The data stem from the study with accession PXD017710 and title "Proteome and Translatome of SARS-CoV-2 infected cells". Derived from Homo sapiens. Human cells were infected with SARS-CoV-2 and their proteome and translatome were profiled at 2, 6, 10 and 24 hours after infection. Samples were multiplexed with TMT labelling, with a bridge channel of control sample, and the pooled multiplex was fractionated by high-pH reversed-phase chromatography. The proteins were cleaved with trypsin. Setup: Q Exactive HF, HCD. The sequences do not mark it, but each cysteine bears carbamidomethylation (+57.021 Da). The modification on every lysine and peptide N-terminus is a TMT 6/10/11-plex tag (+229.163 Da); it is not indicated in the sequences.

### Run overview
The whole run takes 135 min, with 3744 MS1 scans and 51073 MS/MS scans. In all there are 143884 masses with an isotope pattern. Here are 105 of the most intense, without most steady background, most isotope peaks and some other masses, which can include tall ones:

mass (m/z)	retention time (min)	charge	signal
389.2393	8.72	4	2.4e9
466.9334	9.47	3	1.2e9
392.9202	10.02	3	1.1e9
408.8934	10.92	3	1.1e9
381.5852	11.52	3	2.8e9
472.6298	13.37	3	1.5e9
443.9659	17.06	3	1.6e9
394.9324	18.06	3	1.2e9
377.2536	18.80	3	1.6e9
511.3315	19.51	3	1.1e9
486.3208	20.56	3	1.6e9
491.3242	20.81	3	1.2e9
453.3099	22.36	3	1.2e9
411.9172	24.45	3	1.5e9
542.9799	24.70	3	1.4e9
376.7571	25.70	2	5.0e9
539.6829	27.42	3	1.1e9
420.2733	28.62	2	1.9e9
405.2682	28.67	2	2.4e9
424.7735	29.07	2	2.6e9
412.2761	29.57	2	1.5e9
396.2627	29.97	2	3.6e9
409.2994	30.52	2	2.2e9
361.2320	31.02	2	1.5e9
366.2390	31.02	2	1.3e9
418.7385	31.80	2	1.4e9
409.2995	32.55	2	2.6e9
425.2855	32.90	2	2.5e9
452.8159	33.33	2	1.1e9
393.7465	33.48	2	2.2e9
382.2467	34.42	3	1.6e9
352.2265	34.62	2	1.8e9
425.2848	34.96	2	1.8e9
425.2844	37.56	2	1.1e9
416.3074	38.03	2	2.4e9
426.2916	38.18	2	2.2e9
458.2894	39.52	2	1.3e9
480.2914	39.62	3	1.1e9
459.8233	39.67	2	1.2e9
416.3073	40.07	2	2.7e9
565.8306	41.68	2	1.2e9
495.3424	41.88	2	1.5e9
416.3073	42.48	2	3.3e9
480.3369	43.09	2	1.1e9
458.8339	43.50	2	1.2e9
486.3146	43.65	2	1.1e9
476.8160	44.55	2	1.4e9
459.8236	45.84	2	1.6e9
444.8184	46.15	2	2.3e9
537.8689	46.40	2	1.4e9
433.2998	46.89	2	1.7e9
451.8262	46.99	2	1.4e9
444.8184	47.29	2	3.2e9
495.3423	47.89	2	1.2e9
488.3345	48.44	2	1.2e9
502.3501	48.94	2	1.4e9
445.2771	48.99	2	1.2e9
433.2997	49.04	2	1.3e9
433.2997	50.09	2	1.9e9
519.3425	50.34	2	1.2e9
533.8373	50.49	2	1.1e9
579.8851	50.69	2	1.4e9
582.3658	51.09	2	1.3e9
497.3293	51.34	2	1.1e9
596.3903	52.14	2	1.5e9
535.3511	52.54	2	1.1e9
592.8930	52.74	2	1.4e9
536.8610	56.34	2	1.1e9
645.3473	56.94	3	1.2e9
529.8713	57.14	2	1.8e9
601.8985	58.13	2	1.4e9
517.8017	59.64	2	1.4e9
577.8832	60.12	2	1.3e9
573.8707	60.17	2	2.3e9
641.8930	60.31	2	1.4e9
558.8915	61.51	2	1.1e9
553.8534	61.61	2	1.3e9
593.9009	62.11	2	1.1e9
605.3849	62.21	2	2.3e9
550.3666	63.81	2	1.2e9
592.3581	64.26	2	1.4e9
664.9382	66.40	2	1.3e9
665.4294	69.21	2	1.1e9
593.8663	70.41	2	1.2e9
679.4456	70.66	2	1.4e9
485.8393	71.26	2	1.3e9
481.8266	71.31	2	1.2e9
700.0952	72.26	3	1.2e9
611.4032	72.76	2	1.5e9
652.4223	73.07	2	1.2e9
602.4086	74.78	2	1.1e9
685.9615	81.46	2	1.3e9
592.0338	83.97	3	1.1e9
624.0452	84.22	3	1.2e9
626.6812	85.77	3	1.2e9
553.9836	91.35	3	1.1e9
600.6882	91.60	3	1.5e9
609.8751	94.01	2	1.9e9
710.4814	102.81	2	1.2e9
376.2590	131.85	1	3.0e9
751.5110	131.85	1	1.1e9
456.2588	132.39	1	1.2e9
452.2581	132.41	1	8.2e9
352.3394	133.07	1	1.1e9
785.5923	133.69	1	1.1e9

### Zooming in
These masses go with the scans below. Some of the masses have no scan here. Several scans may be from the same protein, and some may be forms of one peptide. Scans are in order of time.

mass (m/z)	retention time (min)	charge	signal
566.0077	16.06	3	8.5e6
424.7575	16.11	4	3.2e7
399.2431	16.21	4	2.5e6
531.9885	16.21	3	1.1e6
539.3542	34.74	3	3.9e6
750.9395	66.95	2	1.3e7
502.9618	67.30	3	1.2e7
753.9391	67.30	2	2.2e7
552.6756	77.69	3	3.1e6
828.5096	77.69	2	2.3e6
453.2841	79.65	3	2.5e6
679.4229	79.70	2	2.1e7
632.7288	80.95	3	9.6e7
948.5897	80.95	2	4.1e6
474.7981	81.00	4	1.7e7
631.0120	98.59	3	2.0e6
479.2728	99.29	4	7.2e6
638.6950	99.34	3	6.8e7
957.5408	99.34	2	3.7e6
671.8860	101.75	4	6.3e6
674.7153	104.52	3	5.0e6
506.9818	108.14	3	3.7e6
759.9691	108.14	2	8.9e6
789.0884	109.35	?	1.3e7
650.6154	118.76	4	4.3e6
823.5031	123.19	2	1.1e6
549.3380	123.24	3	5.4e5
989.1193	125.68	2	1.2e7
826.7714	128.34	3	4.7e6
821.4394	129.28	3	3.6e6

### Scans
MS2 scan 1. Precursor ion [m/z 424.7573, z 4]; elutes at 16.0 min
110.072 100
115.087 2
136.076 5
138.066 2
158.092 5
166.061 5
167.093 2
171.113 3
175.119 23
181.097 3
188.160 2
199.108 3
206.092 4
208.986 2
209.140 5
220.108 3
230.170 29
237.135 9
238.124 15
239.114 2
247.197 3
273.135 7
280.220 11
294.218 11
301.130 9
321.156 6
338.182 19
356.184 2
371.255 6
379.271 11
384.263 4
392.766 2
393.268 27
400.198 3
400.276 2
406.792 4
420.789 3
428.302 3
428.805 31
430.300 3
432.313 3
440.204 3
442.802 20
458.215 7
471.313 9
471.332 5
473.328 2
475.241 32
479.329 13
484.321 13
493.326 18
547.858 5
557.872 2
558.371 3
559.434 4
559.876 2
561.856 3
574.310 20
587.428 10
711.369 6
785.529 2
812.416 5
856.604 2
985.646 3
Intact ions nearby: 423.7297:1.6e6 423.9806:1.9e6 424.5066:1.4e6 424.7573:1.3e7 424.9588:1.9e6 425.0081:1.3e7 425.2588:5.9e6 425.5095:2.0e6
What each peak is:
110.072  imm. H
475.241  y3
230.170  tag ion
393.268  b3++
175.119  y1
574.310  y4
442.802  b4++
338.182  y2
493.326  b5++
238.124  y3++
484.321  b5-H2O++
294.218  b1++
587.428  b1
301.130  internal HY
237.135  internal HV
273.135  internal HY-CO
458.215  y3-NH3
711.369  y5
321.156  y2-NH3
136.076  imm. Y
209.140  internal HV-CO
812.416  y6
158.092  y1-NH3
384.263  b3-H2O++
559.434  a1
400.198  internal VHY
199.108  internal PT
181.097  internal PT-H2O
171.113  internal PT-CO
561.856  b6++
985.646  b5
356.184  y5++
239.114  internal TH
785.529  b3
Possible peptides: {"KPTVTHVHYR": "very high"}
Protein: Acyl-CoA:lysophosphatidylglycerol acyltransferase 1 (LPGAT1, Q92604)

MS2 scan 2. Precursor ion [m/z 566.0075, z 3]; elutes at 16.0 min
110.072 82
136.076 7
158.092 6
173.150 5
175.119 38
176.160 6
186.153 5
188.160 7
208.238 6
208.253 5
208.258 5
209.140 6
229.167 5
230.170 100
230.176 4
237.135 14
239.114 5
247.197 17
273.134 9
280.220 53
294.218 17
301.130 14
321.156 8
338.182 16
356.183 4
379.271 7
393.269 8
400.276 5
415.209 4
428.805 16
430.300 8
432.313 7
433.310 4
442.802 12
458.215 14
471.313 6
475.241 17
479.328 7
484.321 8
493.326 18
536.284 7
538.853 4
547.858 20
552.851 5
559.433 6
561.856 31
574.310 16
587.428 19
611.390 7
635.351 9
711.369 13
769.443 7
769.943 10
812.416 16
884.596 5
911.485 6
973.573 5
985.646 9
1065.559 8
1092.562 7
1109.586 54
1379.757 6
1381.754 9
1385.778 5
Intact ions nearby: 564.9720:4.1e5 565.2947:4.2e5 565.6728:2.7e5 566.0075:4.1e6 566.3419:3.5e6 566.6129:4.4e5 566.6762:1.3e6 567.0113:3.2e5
Same neutral mass as scan 1, at another charge and at about the same time. Shared peaks include scan 1's b5++, b6++, y1, y2, y3, y4, y5 and y6.
What each peak is:
230.170  tag ion
110.072  imm. H
1109.586  y9
175.119  y1
561.856  b6++
587.428  b1
493.326  b5++
294.218  b1++
475.241  y3
574.310  y4
812.416  y6
338.182  y2
237.135  internal HV
301.130  internal HY
458.215  y3-NH3
711.369  y5
442.802  b4++
985.646  b5
273.134  internal HY-CO
635.351  internal PTVTHV
393.269  b3++
484.321  b5-H2O++
321.156  y2-NH3
136.076  imm. Y
536.284  internal PTVTH
611.390  b7++
1092.562  y9-NH3
209.140  internal HV-CO
158.092  y1-NH3
559.433  a1
911.485  y7
239.114  internal TH
552.851  b6-H2O++
884.596  b4
Possible peptides: {"KPTVTHVHYR": "very high"}
Protein: Acyl-CoA:lysophosphatidylglycerol acyltransferase 1 (LPGAT1, Q92604)

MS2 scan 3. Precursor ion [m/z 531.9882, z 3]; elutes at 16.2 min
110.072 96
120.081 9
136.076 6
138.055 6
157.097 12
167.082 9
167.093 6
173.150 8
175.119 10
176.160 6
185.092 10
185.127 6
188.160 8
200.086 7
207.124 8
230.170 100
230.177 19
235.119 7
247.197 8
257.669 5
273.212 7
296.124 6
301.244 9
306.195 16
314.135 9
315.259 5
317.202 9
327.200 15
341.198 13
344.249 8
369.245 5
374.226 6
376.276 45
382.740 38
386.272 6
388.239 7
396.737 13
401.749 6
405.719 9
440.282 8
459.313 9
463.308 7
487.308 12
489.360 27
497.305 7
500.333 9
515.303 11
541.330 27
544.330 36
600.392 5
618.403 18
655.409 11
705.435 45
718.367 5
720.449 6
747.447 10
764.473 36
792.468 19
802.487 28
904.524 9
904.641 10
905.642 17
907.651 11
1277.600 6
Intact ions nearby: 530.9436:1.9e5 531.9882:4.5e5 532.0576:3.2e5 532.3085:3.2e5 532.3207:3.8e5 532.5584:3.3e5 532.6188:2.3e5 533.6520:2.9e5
What each peak is:
230.170  tag ion
110.072  imm. H
376.276  y1
705.435  y4
764.473  a5
802.487  y5
541.330  b3-NH3
489.360  y2
792.468  b5
618.403  y3
396.737  b5++
655.409  b4
314.135  internal PSE
440.282  b2-NH3
296.124  internal PSE-H2O
401.749  y5++
386.272  b1
600.392  y3-H2O
Possible peptides: {"RATPHPSELK": "very high"}
Protein: Protein scribble homolog (SCRIB, Q14160)

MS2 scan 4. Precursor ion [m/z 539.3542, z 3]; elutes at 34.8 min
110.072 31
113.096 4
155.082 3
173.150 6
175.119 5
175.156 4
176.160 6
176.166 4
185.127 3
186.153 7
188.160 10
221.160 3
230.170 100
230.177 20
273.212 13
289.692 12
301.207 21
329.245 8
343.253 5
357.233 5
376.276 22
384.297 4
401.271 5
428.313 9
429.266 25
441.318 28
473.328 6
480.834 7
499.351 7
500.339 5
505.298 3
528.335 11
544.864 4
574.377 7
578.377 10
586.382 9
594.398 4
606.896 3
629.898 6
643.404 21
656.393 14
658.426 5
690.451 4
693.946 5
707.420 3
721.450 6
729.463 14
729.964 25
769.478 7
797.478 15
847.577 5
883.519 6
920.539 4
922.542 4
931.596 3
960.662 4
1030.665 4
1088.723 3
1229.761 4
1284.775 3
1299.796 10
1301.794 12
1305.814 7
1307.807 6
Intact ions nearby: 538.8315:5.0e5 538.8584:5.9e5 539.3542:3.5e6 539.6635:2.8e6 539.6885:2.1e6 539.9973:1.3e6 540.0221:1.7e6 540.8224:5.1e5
What each peak is:
230.170  tag ion
429.266  b2
376.276  y1
301.207  b1
656.393  b4
273.212  a1
528.335  b3
769.478  b5
480.834  y4++
883.519  b6
500.339  a3
847.577  y3
658.426  y7++
401.271  a2
960.662  y4
594.398  y6++
544.864  y5++
1088.723  y5
Possible peptides: {"AQVQLNKK": "very high"}
Protein: DNA topoisomerase 2-alpha (TOP2A, P11388)

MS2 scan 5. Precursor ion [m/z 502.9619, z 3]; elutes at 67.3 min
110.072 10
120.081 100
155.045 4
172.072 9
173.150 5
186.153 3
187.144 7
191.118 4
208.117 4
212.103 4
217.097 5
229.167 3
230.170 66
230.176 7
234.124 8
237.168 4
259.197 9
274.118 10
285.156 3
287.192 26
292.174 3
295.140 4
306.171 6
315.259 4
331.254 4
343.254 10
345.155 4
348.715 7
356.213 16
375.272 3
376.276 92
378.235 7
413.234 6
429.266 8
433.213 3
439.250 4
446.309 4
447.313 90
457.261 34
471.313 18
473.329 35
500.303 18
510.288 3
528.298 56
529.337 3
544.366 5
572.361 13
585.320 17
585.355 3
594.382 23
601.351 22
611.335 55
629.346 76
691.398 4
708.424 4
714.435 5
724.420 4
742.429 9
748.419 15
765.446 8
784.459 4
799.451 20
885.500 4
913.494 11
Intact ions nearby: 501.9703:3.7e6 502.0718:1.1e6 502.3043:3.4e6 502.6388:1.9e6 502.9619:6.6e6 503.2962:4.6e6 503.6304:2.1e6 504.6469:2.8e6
What each peak is:
120.081  imm. F
376.276  y1
447.313  y2
230.170  tag ion
594.382  y3
799.451  b5
471.313  b2
913.494  b6
343.254  b1
708.424  y4
691.398  y4-NH3
315.259  a1
885.500  a6
Possible peptides: {"IQAQENFAK": "very high"}
Protein: Uncharacterized protein C3orf22 (C3orf22, Q8N5N4)

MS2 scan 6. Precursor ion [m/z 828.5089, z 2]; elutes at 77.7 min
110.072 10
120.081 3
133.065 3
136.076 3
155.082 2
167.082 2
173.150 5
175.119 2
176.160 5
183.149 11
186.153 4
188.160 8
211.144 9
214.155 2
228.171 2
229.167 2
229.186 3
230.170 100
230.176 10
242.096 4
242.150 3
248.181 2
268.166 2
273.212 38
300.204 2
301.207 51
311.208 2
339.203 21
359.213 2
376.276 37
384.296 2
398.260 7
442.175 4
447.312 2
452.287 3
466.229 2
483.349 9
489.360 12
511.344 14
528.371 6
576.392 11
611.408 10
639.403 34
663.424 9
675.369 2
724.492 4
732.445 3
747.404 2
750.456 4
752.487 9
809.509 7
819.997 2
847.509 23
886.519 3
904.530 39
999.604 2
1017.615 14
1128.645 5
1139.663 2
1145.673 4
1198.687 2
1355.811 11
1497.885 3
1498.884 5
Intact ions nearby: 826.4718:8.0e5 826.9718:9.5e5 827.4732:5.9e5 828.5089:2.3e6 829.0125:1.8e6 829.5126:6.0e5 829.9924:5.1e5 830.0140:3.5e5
What each peak is:
230.170  tag ion
301.207  b1
904.530  y7
273.212  a1
376.276  y1
639.403  b4
847.509  y6
339.203  internal PLQ
511.344  b3
1017.615  y8
489.360  y2
183.149  internal PL-CO
576.392  y3
1355.811  y11
611.408  a4
483.349  a3
752.487  b5
211.144  internal PL
663.424  y4
398.260  b2
809.509  b6
1128.645  y9-NH3
724.492  a5
750.456  y5
1145.673  y9
242.150  internal LQ
452.287  internal PLQL
732.445  y5-H2O
886.519  y7-H2O
155.082  internal GP
819.997  precursor-NH3++
214.155  internal LQ-CO
999.604  y8-H2O
268.166  internal LGP
Possible peptides: {"APLQLGPSSSIK": "very high"}
Protein: Unconventional myosin-XVB (MYO15B, Q96JP2)

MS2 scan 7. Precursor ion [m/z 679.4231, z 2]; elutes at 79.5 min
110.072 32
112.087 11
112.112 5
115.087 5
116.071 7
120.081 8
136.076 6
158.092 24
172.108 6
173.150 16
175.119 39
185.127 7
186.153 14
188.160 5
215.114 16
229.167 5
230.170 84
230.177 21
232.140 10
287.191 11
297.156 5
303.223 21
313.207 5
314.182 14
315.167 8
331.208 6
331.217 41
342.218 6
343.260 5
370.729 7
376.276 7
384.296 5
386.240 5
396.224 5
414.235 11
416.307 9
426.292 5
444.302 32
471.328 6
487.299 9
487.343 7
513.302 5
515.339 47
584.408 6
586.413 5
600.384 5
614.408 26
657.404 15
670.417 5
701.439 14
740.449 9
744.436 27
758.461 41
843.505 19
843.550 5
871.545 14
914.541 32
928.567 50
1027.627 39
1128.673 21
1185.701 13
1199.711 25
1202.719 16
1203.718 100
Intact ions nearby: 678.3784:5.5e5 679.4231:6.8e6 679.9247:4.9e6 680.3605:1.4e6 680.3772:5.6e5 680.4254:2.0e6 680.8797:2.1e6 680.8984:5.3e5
What each peak is:
230.170  tag ion
928.567  b8
515.339  b3
331.217  b1
758.461  b6
1027.627  b9
175.119  y1
914.541  y10
444.302  b2
744.436  y8
614.408  b4
158.092  y1-NH3
303.223  a1
843.505  y9
215.114  y2-NH3
657.404  y7
701.439  b5
871.545  b7
314.182  y3-NH3
112.087  imm. R-NH3
232.140  y2
416.307  a2
740.449  b6-H2O
487.299  y5
315.167  internal AVSG
487.343  a3
185.127  internal LA
331.208  y3
426.292  b2-H2O
670.417  precursor-H2O++
600.384  y6
843.550  a7
586.413  a4
Possible peptides: {"TLAVSGLGVVGR": "very high"}
Protein: DNA topoisomerase 2-alpha (TOP2A, P11388)

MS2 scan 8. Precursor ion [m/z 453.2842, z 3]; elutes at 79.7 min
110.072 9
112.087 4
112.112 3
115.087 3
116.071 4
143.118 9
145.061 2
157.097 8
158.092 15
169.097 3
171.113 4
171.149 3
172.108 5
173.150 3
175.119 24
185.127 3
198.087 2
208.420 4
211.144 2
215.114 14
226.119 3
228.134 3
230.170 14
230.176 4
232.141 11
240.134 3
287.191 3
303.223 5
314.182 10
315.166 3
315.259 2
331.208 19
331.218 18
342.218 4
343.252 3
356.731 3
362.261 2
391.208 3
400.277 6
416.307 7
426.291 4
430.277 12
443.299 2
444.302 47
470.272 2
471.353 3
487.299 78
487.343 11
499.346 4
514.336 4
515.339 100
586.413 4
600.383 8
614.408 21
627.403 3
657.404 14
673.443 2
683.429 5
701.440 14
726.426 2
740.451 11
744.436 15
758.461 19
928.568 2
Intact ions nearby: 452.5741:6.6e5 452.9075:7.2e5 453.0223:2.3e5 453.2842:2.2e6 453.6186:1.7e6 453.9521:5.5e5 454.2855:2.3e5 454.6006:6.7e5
The same neutral mass as scan 7, at another charge and at about the same time. Recurring here: that scan's b8, y1, y2, y3, y5, y6, y7 and y8.
What each peak is:
515.339  b3
487.299  y5
444.302  b2
175.119  y1
614.408  b4
331.208  y3
758.461  b6
331.218  b1
158.092  y1-NH3
744.436  y8
215.114  y2-NH3
230.170  tag ion
701.440  b5
657.404  y7
430.277  y4
740.451  b6-H2O
487.343  a3
232.141  y2
314.182  y3-NH3
143.118  internal AV-CO
600.383  y6
157.097  internal GV
416.307  a2
683.429  b5-H2O
303.223  a1
586.413  a4
171.113  internal AV
426.291  b2-H2O
112.087  imm. R-NH3
228.134  internal GLG
315.166  internal AVSG
185.127  internal LA
470.272  y5-NH3
145.061  internal SG
726.426  y8-H2O
928.568  b8
673.443  a5
Possible peptides: {"TLAVSGLGVVGR": "very high"}
Protein: DNA topoisomerase 2-alpha (TOP2A, P11388)

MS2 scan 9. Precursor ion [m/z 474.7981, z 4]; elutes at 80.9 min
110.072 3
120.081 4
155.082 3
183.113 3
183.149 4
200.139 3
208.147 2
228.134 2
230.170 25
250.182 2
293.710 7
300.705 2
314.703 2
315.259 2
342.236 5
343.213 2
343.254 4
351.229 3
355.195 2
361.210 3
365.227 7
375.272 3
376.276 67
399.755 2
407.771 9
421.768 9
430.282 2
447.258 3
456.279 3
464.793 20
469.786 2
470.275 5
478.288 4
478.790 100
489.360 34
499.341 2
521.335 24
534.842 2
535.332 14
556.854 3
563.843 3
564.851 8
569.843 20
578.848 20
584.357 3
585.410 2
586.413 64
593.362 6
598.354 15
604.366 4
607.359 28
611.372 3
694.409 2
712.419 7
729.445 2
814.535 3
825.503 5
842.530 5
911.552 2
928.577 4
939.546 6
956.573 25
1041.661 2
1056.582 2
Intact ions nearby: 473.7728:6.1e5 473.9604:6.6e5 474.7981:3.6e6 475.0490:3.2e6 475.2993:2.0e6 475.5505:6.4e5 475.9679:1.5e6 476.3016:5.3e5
What each peak is:
478.790  b6++
376.276  y1
586.413  y3
489.360  y2
607.359  b9++
956.573  b6
230.170  tag ion
569.843  b8-H2O++
578.848  b8++
598.354  b9-H2O++
535.332  b7++
421.768  b5++
365.227  b4++
712.419  b4-NH3
293.710  y3++
939.546  b6-NH3
825.503  b5-NH3
470.275  b6-NH3++
342.236  y4++
842.530  b5
343.254  b1
928.577  a6
611.372  b3-NH3
200.139  internal LN-CO
814.535  a5
155.082  internal GP
469.786  b6-H2O++
315.259  a1
355.195  internal ISGP
228.134  internal LN
314.703  b3++
729.445  b4
250.182  b2++
Possible peptides: {"LRETLNISGPPLK": "very high"}
Protein: Cytosol aminopeptidase (LAP3, P28838)

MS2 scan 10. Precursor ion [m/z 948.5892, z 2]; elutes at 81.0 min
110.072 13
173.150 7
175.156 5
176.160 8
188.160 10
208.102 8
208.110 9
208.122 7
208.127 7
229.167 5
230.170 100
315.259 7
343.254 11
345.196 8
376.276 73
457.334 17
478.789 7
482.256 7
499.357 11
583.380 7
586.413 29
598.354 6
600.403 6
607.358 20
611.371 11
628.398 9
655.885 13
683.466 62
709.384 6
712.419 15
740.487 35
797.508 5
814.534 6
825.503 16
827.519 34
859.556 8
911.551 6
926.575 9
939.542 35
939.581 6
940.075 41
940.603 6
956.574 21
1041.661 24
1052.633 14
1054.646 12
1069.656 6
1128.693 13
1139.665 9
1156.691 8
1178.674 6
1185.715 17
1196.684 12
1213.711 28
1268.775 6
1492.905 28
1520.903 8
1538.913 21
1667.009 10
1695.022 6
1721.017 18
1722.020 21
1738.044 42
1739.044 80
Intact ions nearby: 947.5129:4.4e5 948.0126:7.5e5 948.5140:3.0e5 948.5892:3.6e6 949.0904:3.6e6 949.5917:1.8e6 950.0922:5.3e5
The same neutral mass as scan 9, in a different charge state and at about the same time. The peaks in common include that scan's b1, b6, b6++, b9++, y1 and y3.
What each peak is:
230.170  tag ion
376.276  y1
683.466  y4
940.075  precursor-NH3++
939.542  b6-NH3
740.487  y5
827.519  y6
586.413  y3
1213.711  b9
1492.905  a12
1041.661  a7
956.574  b6
607.358  b9++
1185.715  a9
825.503  b5-NH3
712.419  b4-NH3
1052.633  b7-NH3
1128.693  a8
655.885  b10++
1196.684  b9-NH3
1054.646  y8
499.357  b2
343.254  b1
611.371  b3-NH3
1139.665  b8-NH3
628.398  b3
1520.903  b12
1156.691  b8
315.259  a1
478.789  b6++
598.354  b9-H2O++
1069.656  b7
600.403  a3
939.581  precursor-H2O++
940.603  y7
1268.775  y10
Possible peptides: {"LRETLNISGPPLK": "very high"}
Protein: Cytosol aminopeptidase (LAP3, P28838)

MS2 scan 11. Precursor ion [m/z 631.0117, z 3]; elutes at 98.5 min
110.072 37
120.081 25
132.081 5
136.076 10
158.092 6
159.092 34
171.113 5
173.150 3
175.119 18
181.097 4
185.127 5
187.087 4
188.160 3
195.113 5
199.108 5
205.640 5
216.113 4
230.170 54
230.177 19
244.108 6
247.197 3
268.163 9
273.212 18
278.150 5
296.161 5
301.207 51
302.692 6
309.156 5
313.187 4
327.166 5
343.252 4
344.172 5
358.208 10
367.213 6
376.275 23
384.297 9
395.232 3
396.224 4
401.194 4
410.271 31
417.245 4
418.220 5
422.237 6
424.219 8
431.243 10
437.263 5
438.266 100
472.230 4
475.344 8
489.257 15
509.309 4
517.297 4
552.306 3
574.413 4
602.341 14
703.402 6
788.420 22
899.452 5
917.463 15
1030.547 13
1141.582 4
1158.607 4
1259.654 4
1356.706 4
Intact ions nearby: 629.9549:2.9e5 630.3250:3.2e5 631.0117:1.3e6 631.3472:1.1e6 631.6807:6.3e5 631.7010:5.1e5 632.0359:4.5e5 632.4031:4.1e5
What each peak is:
438.266  b2
230.170  tag ion
301.207  b1
110.072  imm. H
159.092  imm. W
410.271  a2
788.420  y6
175.119  y1
273.212  a1
489.257  y4
917.463  y7
602.341  y5
1030.547  y8
431.243  b6++
358.208  b5-H2O++
268.163  b3++
424.219  internal PPTQ
422.237  b6-H2O++
244.108  internal GW
367.213  b5++
158.092  y1-NH3
418.220  y3
278.150  internal PPT-H2O
171.113  internal PT-CO
327.166  internal PTQ
309.156  internal PTQ-H2O
344.172  y2-NH3
296.161  internal PPT
899.452  y7-H2O
199.108  internal PT
185.127  internal LA
195.113  internal PP
401.194  y3-NH3
1259.654  y10
472.230  y4-NH3
181.097  internal PT-H2O
1158.607  y9
216.113  internal GW-CO
1141.582  y9-NH3
1356.706  y11
552.306  b8++
Possible peptides: {"AHPPTQLEWLAGWR": "very high"}
Protein: Unconventional myosin-XVB (MYO15B, Q96JP2)

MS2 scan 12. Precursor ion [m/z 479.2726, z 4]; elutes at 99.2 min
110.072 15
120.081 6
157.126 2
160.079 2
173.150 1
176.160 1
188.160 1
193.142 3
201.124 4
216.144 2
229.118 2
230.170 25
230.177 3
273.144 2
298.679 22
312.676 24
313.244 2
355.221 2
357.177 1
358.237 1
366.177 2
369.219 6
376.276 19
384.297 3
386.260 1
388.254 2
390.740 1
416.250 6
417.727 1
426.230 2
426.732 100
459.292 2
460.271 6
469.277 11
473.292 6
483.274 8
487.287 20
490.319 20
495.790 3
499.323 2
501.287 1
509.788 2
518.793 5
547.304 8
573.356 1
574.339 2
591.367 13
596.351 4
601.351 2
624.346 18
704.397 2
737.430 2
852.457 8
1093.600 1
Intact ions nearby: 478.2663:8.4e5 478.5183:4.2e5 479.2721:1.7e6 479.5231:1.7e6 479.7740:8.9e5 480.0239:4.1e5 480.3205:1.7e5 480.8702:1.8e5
What each peak is:
426.732  b5++
230.170  tag ion
312.676  b3++
490.319  y2
487.287  b2
376.276  y1
624.346  b3
110.072  imm. H
591.367  y3
469.277  b2-H2O
483.274  b6++
547.304  b8++
852.457  b5
473.292  y2-NH3
369.219  b4++
416.250  b1
518.793  b7++
596.351  a3
201.124  internal LD-CO
229.118  internal LD
459.292  a2
704.397  y4-H2O
737.430  b4
509.788  b7-H2O++
574.339  y3-NH3
366.177  internal HLD
388.254  a1
1093.600  b8
417.727  b5-H2O++
357.177  internal DIAG
573.356  y3-H2O
Possible peptides: {"WAHLDIAGVMTNK": "very high"}
Protein: Cytosol aminopeptidase (LAP3, P28838)

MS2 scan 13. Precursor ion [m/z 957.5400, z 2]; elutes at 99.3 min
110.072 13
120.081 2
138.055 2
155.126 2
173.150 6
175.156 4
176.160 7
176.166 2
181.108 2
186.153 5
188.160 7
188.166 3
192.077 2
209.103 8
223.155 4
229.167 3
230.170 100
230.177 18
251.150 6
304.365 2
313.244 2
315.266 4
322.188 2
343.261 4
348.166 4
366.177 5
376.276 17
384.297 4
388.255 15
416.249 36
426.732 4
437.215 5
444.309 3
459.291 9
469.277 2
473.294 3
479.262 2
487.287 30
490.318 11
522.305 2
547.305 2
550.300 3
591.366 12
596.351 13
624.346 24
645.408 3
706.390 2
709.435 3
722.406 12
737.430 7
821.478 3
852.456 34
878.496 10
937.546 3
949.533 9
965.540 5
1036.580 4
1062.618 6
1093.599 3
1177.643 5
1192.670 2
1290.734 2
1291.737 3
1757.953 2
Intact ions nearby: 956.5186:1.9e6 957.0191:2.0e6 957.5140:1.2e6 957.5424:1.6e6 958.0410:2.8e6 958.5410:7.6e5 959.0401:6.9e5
The same neutral mass as scan 12, at another charge and at about the same time. Shared peaks include scan 12's b3, b4, b5, b8, b8++, y1, y2 and y3.
What each peak is:
230.170  tag ion
416.249  b1
852.456  b5
487.287  b2
624.346  b3
376.276  y1
388.255  a1
110.072  imm. H
596.351  a3
722.406  y4
591.366  y3
490.318  y2
878.496  y6
459.291  a2
949.533  y7
209.103  internal AH
737.430  b4
251.150  internal HL
1062.618  y8
437.215  internal AHLD
366.177  internal HLD
1177.643  y9
965.540  b6
223.155  internal HL-CO
1036.580  b7
937.546  a6
1093.599  b8
709.435  a4
1291.737  y10 M+1
821.478  y5
473.294  y2-NH3
1290.734  y10
322.188  internal AHL
547.305  b8++
479.262  internal HLDI
181.108  internal AH-CO
1192.670  b9
469.277  b2-H2O
Possible peptides: {"WAHLDIAGVMTNK": "very high"}
Protein: Cytosol aminopeptidase (LAP3, P28838)

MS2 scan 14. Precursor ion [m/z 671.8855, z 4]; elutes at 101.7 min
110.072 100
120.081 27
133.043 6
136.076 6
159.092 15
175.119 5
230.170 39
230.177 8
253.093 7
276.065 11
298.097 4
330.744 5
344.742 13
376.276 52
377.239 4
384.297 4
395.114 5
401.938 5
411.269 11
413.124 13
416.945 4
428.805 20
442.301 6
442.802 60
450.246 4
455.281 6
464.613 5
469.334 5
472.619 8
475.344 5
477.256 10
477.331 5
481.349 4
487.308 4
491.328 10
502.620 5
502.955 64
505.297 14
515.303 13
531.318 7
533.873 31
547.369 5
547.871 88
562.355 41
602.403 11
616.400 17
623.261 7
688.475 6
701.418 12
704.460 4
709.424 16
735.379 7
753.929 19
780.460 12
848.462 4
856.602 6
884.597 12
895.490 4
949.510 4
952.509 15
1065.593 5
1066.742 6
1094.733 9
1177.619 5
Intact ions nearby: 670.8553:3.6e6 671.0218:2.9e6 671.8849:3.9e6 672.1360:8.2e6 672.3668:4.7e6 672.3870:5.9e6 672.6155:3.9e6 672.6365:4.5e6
What each peak is:
110.072  imm. H
547.871  b6++
502.955  b9+++
442.802  b4++
376.276  y1
562.355  y2
230.170  tag ion
120.081  imm. F
753.929  b9++
616.400  b7++
709.424  y3
159.092  imm. W
952.509  y6
413.124  internal HCD
344.742  b2++
780.460  y4
884.597  b4
276.065  internal CD
411.269  b7+++
491.328  b5++
1094.733  b6
623.261  internal PLHCD
688.475  b2
1066.742  a6
856.602  a4
133.043  imm. C(cam)
1065.593  y7
464.613  b8+++
298.097  internal HC
895.490  y5
Possible peptides: {"TKPVPLHCDIIGDAFWK": "very high"}
Protein: Probable tRNA(His) guanylyltransferase (THG1L, Q9NWX6)

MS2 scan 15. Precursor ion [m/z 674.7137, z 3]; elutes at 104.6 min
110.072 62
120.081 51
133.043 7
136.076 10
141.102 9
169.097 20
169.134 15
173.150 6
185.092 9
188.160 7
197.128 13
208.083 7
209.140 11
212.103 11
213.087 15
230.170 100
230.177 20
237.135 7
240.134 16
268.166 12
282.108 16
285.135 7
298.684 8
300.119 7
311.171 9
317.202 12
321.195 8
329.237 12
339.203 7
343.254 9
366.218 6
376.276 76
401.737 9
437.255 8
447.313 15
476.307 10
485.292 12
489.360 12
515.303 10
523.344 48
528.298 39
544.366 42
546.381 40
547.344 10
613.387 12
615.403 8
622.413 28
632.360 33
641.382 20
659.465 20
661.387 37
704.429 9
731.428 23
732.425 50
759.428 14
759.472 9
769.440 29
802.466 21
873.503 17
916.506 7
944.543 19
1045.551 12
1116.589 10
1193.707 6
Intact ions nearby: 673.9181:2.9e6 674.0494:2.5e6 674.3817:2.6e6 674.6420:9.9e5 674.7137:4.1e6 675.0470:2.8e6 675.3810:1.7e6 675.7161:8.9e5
What each peak is:
230.170  tag ion
376.276  y1
110.072  imm. H
120.081  imm. F
523.344  y2
528.298  b3
769.440  b5
622.413  y3
641.382  b4
317.202  b1
613.387  a4
1045.551  b7
1116.589  b8
759.472  y4
916.506  b6
Possible peptides: {"SPNIQFEAFHVFK": "very high"}
Protein: Calcium-binding protein 39-like (CAB39L, Q9H9S4)

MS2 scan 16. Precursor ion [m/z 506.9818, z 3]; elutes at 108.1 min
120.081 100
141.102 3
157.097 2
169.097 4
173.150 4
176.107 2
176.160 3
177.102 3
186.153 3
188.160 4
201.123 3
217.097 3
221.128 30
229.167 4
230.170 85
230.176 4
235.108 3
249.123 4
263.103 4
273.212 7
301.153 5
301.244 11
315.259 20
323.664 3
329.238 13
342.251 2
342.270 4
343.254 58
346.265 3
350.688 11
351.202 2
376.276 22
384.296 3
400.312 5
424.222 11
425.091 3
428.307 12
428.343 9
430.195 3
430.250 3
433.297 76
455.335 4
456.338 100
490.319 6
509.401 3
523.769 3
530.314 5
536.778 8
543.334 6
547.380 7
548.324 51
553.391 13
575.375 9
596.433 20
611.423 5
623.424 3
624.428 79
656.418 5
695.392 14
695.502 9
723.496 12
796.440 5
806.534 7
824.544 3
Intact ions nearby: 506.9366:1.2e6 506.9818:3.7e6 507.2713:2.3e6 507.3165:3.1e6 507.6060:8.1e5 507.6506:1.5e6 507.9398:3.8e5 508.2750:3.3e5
What each peak is:
120.081  imm. F
456.338  b2
230.170  tag ion
624.428  b4
433.297  y2
343.254  b1
548.324  y3
221.128  internal TF-CO
376.276  y1
315.259  a1
596.433  a4
695.392  y4
553.391  b3
723.496  b5
695.502  a5
428.343  a2
806.534  b6-H2O
796.440  y5
530.314  y3-H2O
249.123  internal TF
263.103  internal FD
169.097  internal PA
141.102  internal PA-CO
824.544  b6
235.108  internal FD-CO
201.123  internal VT
Possible peptides: {"LLPAVTFDGK": "very high"}
Protein: UDP-N-acetylhexosamine pyrophosphorylase-like protein 1 (UAP1L1, Q3KQV9)

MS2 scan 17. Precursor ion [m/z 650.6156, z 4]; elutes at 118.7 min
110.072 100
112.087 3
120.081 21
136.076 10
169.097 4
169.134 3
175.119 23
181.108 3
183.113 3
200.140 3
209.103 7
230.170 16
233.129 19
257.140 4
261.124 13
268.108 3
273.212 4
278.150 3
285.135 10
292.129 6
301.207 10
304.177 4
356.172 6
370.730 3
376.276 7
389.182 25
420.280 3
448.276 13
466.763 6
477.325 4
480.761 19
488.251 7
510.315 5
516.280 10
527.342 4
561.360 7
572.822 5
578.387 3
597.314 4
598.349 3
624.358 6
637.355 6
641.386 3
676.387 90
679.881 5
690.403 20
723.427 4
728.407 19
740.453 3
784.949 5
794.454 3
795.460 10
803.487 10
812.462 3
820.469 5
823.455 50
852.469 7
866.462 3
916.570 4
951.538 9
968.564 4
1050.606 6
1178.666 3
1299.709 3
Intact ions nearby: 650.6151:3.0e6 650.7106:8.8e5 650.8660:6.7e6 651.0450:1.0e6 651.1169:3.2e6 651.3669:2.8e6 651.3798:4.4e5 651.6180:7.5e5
What each peak is:
110.072  imm. H
676.387  b4
823.455  b5
389.182  internal PYQ
175.119  y1
120.081  imm. F
233.129  internal PY-CO
480.761  b6++
728.407  y12++
230.170  tag ion
261.124  internal PY
448.276  b2
301.207  b1
285.135  internal FH
516.280  b7++
795.460  a5
136.076  imm. Y
951.538  y8-NH3
561.360  b3
852.469  y7-NH3
209.103  internal HA
488.251  internal PYQV
356.172  internal FHA
1050.606  y9-NH3
292.129  internal YQ
624.358  y5-NH3
820.469  y14++
510.315  y4-NH3
572.822  b8++
679.881  y11++
784.949  y13++
723.427  y6-NH3
273.212  a1
257.140  internal FH-CO
968.564  y8
527.342  y4
598.349  y10++
1178.666  y10-NH3
181.108  internal HA-CO
370.730  y6++
740.453  y6
112.087  imm. R-NH3
420.280  a2
641.386  y5
Possible peptides: {"AFLDFHALPYQVVEVNPVRR": "very high"}
Protein: Prostaglandin E synthase 2 (PTGES2, Q9H7Z7)
Apparently also in the isolation window: VFVDLLPATQCTK [z=3] - y1 376.276, y2 477.325, y3 637.355, b4 690.403, b5 803.487, y5 866.462, b6 916.570

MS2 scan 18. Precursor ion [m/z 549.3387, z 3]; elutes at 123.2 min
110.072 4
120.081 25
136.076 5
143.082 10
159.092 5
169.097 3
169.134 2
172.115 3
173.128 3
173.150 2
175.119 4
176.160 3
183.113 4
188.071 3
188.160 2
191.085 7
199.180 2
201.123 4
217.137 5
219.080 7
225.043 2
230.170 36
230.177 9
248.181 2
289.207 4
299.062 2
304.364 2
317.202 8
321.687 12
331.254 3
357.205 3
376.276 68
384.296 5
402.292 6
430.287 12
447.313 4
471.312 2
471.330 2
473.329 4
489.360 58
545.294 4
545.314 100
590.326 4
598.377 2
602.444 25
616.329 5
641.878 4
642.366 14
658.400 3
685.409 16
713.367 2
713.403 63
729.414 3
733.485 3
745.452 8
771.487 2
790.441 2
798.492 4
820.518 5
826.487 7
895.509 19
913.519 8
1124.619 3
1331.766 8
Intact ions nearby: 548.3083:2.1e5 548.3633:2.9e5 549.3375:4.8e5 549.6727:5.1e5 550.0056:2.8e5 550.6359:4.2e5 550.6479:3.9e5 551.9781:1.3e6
What each peak is:
545.314  b3
376.276  y1
713.403  b5
489.360  y2
230.170  tag ion
602.444  y3
895.509  b7-H2O
685.409  a5
642.366  b4
430.287  b2
317.202  b1
913.519  b7
826.487  b6
219.080  internal SM
191.085  internal SM-CO
402.292  a2
820.518  y5
289.207  a1
798.492  a6
183.113  internal LS-H2O
201.123  internal LS
173.128  internal LS-CO
733.485  y4
169.097  internal PA
Possible peptides: {"SIDPALSMLIK": "very high"}
Protein: ESF1 homolog (ESF1, Q9H501)

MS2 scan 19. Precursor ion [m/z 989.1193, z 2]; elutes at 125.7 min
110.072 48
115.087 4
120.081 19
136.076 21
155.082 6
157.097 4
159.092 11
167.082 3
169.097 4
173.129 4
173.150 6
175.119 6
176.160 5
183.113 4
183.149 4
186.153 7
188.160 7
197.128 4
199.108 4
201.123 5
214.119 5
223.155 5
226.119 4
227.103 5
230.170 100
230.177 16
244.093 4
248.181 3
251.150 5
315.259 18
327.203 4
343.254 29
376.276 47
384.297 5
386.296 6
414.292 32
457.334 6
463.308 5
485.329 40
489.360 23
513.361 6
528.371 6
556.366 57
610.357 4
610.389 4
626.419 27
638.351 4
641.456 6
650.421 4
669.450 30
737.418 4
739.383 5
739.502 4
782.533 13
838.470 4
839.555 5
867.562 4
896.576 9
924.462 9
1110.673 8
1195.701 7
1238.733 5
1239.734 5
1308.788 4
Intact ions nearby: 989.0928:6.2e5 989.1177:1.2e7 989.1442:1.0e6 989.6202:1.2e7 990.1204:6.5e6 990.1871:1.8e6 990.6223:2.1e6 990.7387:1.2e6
What each peak is:
230.170  tag ion
556.366  b4
110.072  imm. H
376.276  y1
485.329  b3
414.292  b2
669.450  b5
343.254  b1
626.419  y3
489.360  y2
315.259  a1
782.533  b6
896.576  b8
1110.673  b10
1195.701  y9
386.296  a2
528.371  a4
641.456  a5
457.334  a3
839.555  b7
251.150  internal IH
223.155  internal IH-CO
1239.734  b11 M+1
214.119  internal AAA
1238.733  b11
867.562  y5
157.097  internal GV
244.093  internal DQ
739.502  y4
327.203  internal AAAI
1308.788  y10
Possible peptides: {"LAAAILGGVDQIHIK": "very high"}
Protein: rRNA 2'-O-methyltransferase fibrillarin (FBL, P22087) (or a close relative)

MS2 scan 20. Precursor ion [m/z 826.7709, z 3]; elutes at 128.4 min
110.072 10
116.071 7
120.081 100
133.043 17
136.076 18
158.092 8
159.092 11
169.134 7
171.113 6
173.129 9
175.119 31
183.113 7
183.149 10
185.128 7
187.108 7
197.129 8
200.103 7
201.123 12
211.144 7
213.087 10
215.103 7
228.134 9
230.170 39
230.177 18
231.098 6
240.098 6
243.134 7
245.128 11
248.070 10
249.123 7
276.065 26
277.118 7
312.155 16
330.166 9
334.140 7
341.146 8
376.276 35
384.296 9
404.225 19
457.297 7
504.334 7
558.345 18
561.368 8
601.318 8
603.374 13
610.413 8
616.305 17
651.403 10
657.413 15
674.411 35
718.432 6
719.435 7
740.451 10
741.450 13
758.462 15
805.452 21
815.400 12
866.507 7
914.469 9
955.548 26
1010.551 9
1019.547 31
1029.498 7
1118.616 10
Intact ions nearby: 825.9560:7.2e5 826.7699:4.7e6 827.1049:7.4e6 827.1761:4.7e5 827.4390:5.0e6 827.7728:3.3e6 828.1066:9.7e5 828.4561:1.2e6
What each peak is:
120.081  imm. F
230.170  tag ion
674.411  b4
1019.547  b7
175.119  y1
955.548  b7-CH4SO
805.452  b5
404.225  y3
616.305  y5
741.450  b5-CH4SO
603.374  b3
815.400  y7
1118.616  b8
914.469  y8
610.413  b4-CH4SO
341.146  internal QPD
158.092  y1-NH3
334.140  internal FAD
1029.498  y9
Possible peptides: {"M(ox)LIAMVDVIFADVAQPDQTR": "very high"}
Protein: rRNA 2'-O-methyltransferase fibrillarin (FBL, P22087)

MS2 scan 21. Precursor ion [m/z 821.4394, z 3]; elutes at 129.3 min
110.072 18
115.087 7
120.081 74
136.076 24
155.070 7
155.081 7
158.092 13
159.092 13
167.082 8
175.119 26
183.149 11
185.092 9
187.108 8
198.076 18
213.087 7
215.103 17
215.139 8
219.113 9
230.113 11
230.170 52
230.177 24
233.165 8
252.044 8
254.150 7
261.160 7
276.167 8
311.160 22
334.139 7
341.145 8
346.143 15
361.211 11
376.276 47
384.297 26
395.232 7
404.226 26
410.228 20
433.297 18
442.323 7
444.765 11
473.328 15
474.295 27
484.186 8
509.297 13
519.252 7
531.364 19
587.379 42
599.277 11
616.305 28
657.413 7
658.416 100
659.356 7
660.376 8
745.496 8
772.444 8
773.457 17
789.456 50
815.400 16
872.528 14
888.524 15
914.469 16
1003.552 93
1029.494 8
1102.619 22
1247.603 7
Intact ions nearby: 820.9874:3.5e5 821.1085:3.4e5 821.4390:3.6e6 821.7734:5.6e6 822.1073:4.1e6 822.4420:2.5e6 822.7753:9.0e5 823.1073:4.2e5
Compared with scan 20, this peptide measures about 15.99 Da lighter. Recurring here: that scan's y1, y3, y5, y7, y8 and y9. Moved by the same mass: scan 20's b3 to 587.379, b4 to 658.416, b5 to 789.456, b7 to 1003.552, b8 to 1102.619.
What each peak is:
658.416  b4
1003.552  b7
120.081  imm. F
230.170  tag ion
789.456  b5
587.379  b3
616.305  y5
474.295  b2
404.226  y3
175.119  y1
1102.619  b8
215.103  internal VD
815.400  y7
914.469  y8
888.524  b6
346.143  internal MVD
158.092  y1-NH3
361.211  b1
230.113  internal QT
599.277  y5-NH3
219.113  internal FA
185.092  internal PD-CO
1029.494  y9
276.167  y2
341.145  internal QPD
187.108  internal VD-CO
233.165  internal IF-CO
213.087  internal PD
261.160  internal IF
1247.603  y11
519.252  y4
334.139  internal FAD
Possible peptides: {"MLIAMVDVIFADVAQPDQTR": "very high"}
Protein: rRNA 2'-O-methyltransferase fibrillarin (FBL, P22087)

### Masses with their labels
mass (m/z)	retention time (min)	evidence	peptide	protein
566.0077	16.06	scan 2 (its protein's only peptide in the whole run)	KPTVTHVHYR	LPGAT1 (rests on one peptide)
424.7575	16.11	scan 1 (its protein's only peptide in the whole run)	KPTVTHVHYR	LPGAT1 (rests on one peptide)
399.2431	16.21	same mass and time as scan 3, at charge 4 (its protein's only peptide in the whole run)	RATPHPSELK	SCRIB (rests on one peptide)
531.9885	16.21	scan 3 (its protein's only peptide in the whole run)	RATPHPSELK	SCRIB (rests on one peptide)
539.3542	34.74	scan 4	AQVQLNKK	TOP2A
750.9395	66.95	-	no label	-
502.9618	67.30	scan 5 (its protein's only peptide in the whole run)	IQAQENFAK	C3orf22 (rests on one peptide)
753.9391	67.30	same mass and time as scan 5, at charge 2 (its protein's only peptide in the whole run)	IQAQENFAK	C3orf22 (rests on one peptide)
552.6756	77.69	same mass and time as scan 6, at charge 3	APLQLGPSSSIK	MYO15B
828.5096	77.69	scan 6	APLQLGPSSSIK	MYO15B
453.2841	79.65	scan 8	TLAVSGLGVVGR	TOP2A
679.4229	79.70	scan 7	TLAVSGLGVVGR	TOP2A
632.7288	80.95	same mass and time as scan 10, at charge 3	LRETLNISGPPLK	LAP3
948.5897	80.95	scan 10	LRETLNISGPPLK	LAP3
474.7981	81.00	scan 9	LRETLNISGPPLK	LAP3
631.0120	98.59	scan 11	AHPPTQLEWLAGWR	MYO15B
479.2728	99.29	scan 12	WAHLDIAGVMTNK	LAP3
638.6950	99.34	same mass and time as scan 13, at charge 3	WAHLDIAGVMTNK	LAP3
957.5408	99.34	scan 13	WAHLDIAGVMTNK	LAP3
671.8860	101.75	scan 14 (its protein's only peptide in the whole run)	TKPVPLHCDIIGDAFWK	THG1L (rests on one peptide)
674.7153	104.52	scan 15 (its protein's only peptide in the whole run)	SPNIQFEAFHVFK	CAB39L (rests on one peptide)
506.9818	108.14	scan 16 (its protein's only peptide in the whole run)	LLPAVTFDGK	UAP1L1 (rests on one peptide)
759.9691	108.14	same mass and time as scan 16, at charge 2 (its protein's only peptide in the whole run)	LLPAVTFDGK	UAP1L1 (rests on one peptide)
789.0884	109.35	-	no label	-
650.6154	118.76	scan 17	AFLDFHALPYQVVEVNPVRR	PTGES2
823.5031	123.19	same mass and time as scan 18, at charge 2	SIDPALSMLIK	ESF1
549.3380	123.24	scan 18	SIDPALSMLIK	ESF1
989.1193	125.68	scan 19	LAAAILGGVDQIHIK	FBL (or a close relative)
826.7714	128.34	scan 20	M(ox)LIAMVDVIFADVAQPDQTR	FBL
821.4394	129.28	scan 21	MLIAMVDVIFADVAQPDQTR	FBL

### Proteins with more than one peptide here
- Scans 4, 7 and 8: 2 peptides of DNA topoisomerase 2-alpha (TOP2A, P11388). These scans cover residues 419-426 and 467-478 of its 1531 residues.
- Scans 6 and 11: 2 peptides of Unconventional myosin-XVB (MYO15B, Q96JP2). These scans cover residues 1690-1703 and 2218-2229 of its 3096 residues.
- Scans 9, 10, 12 and 13: 2 peptides of Cytosol aminopeptidase (LAP3, P28838). These scans cover residues 67-79 and 477-489 of its 519 residues.
- Scans 19, 20 and 21: 2 peptides of rRNA 2'-O-methyltransferase fibrillarin (FBL, P22087). These scans cover residues 144-158 and 225-244 of its 321 residues. 1 of the peptides could also come from a close relative.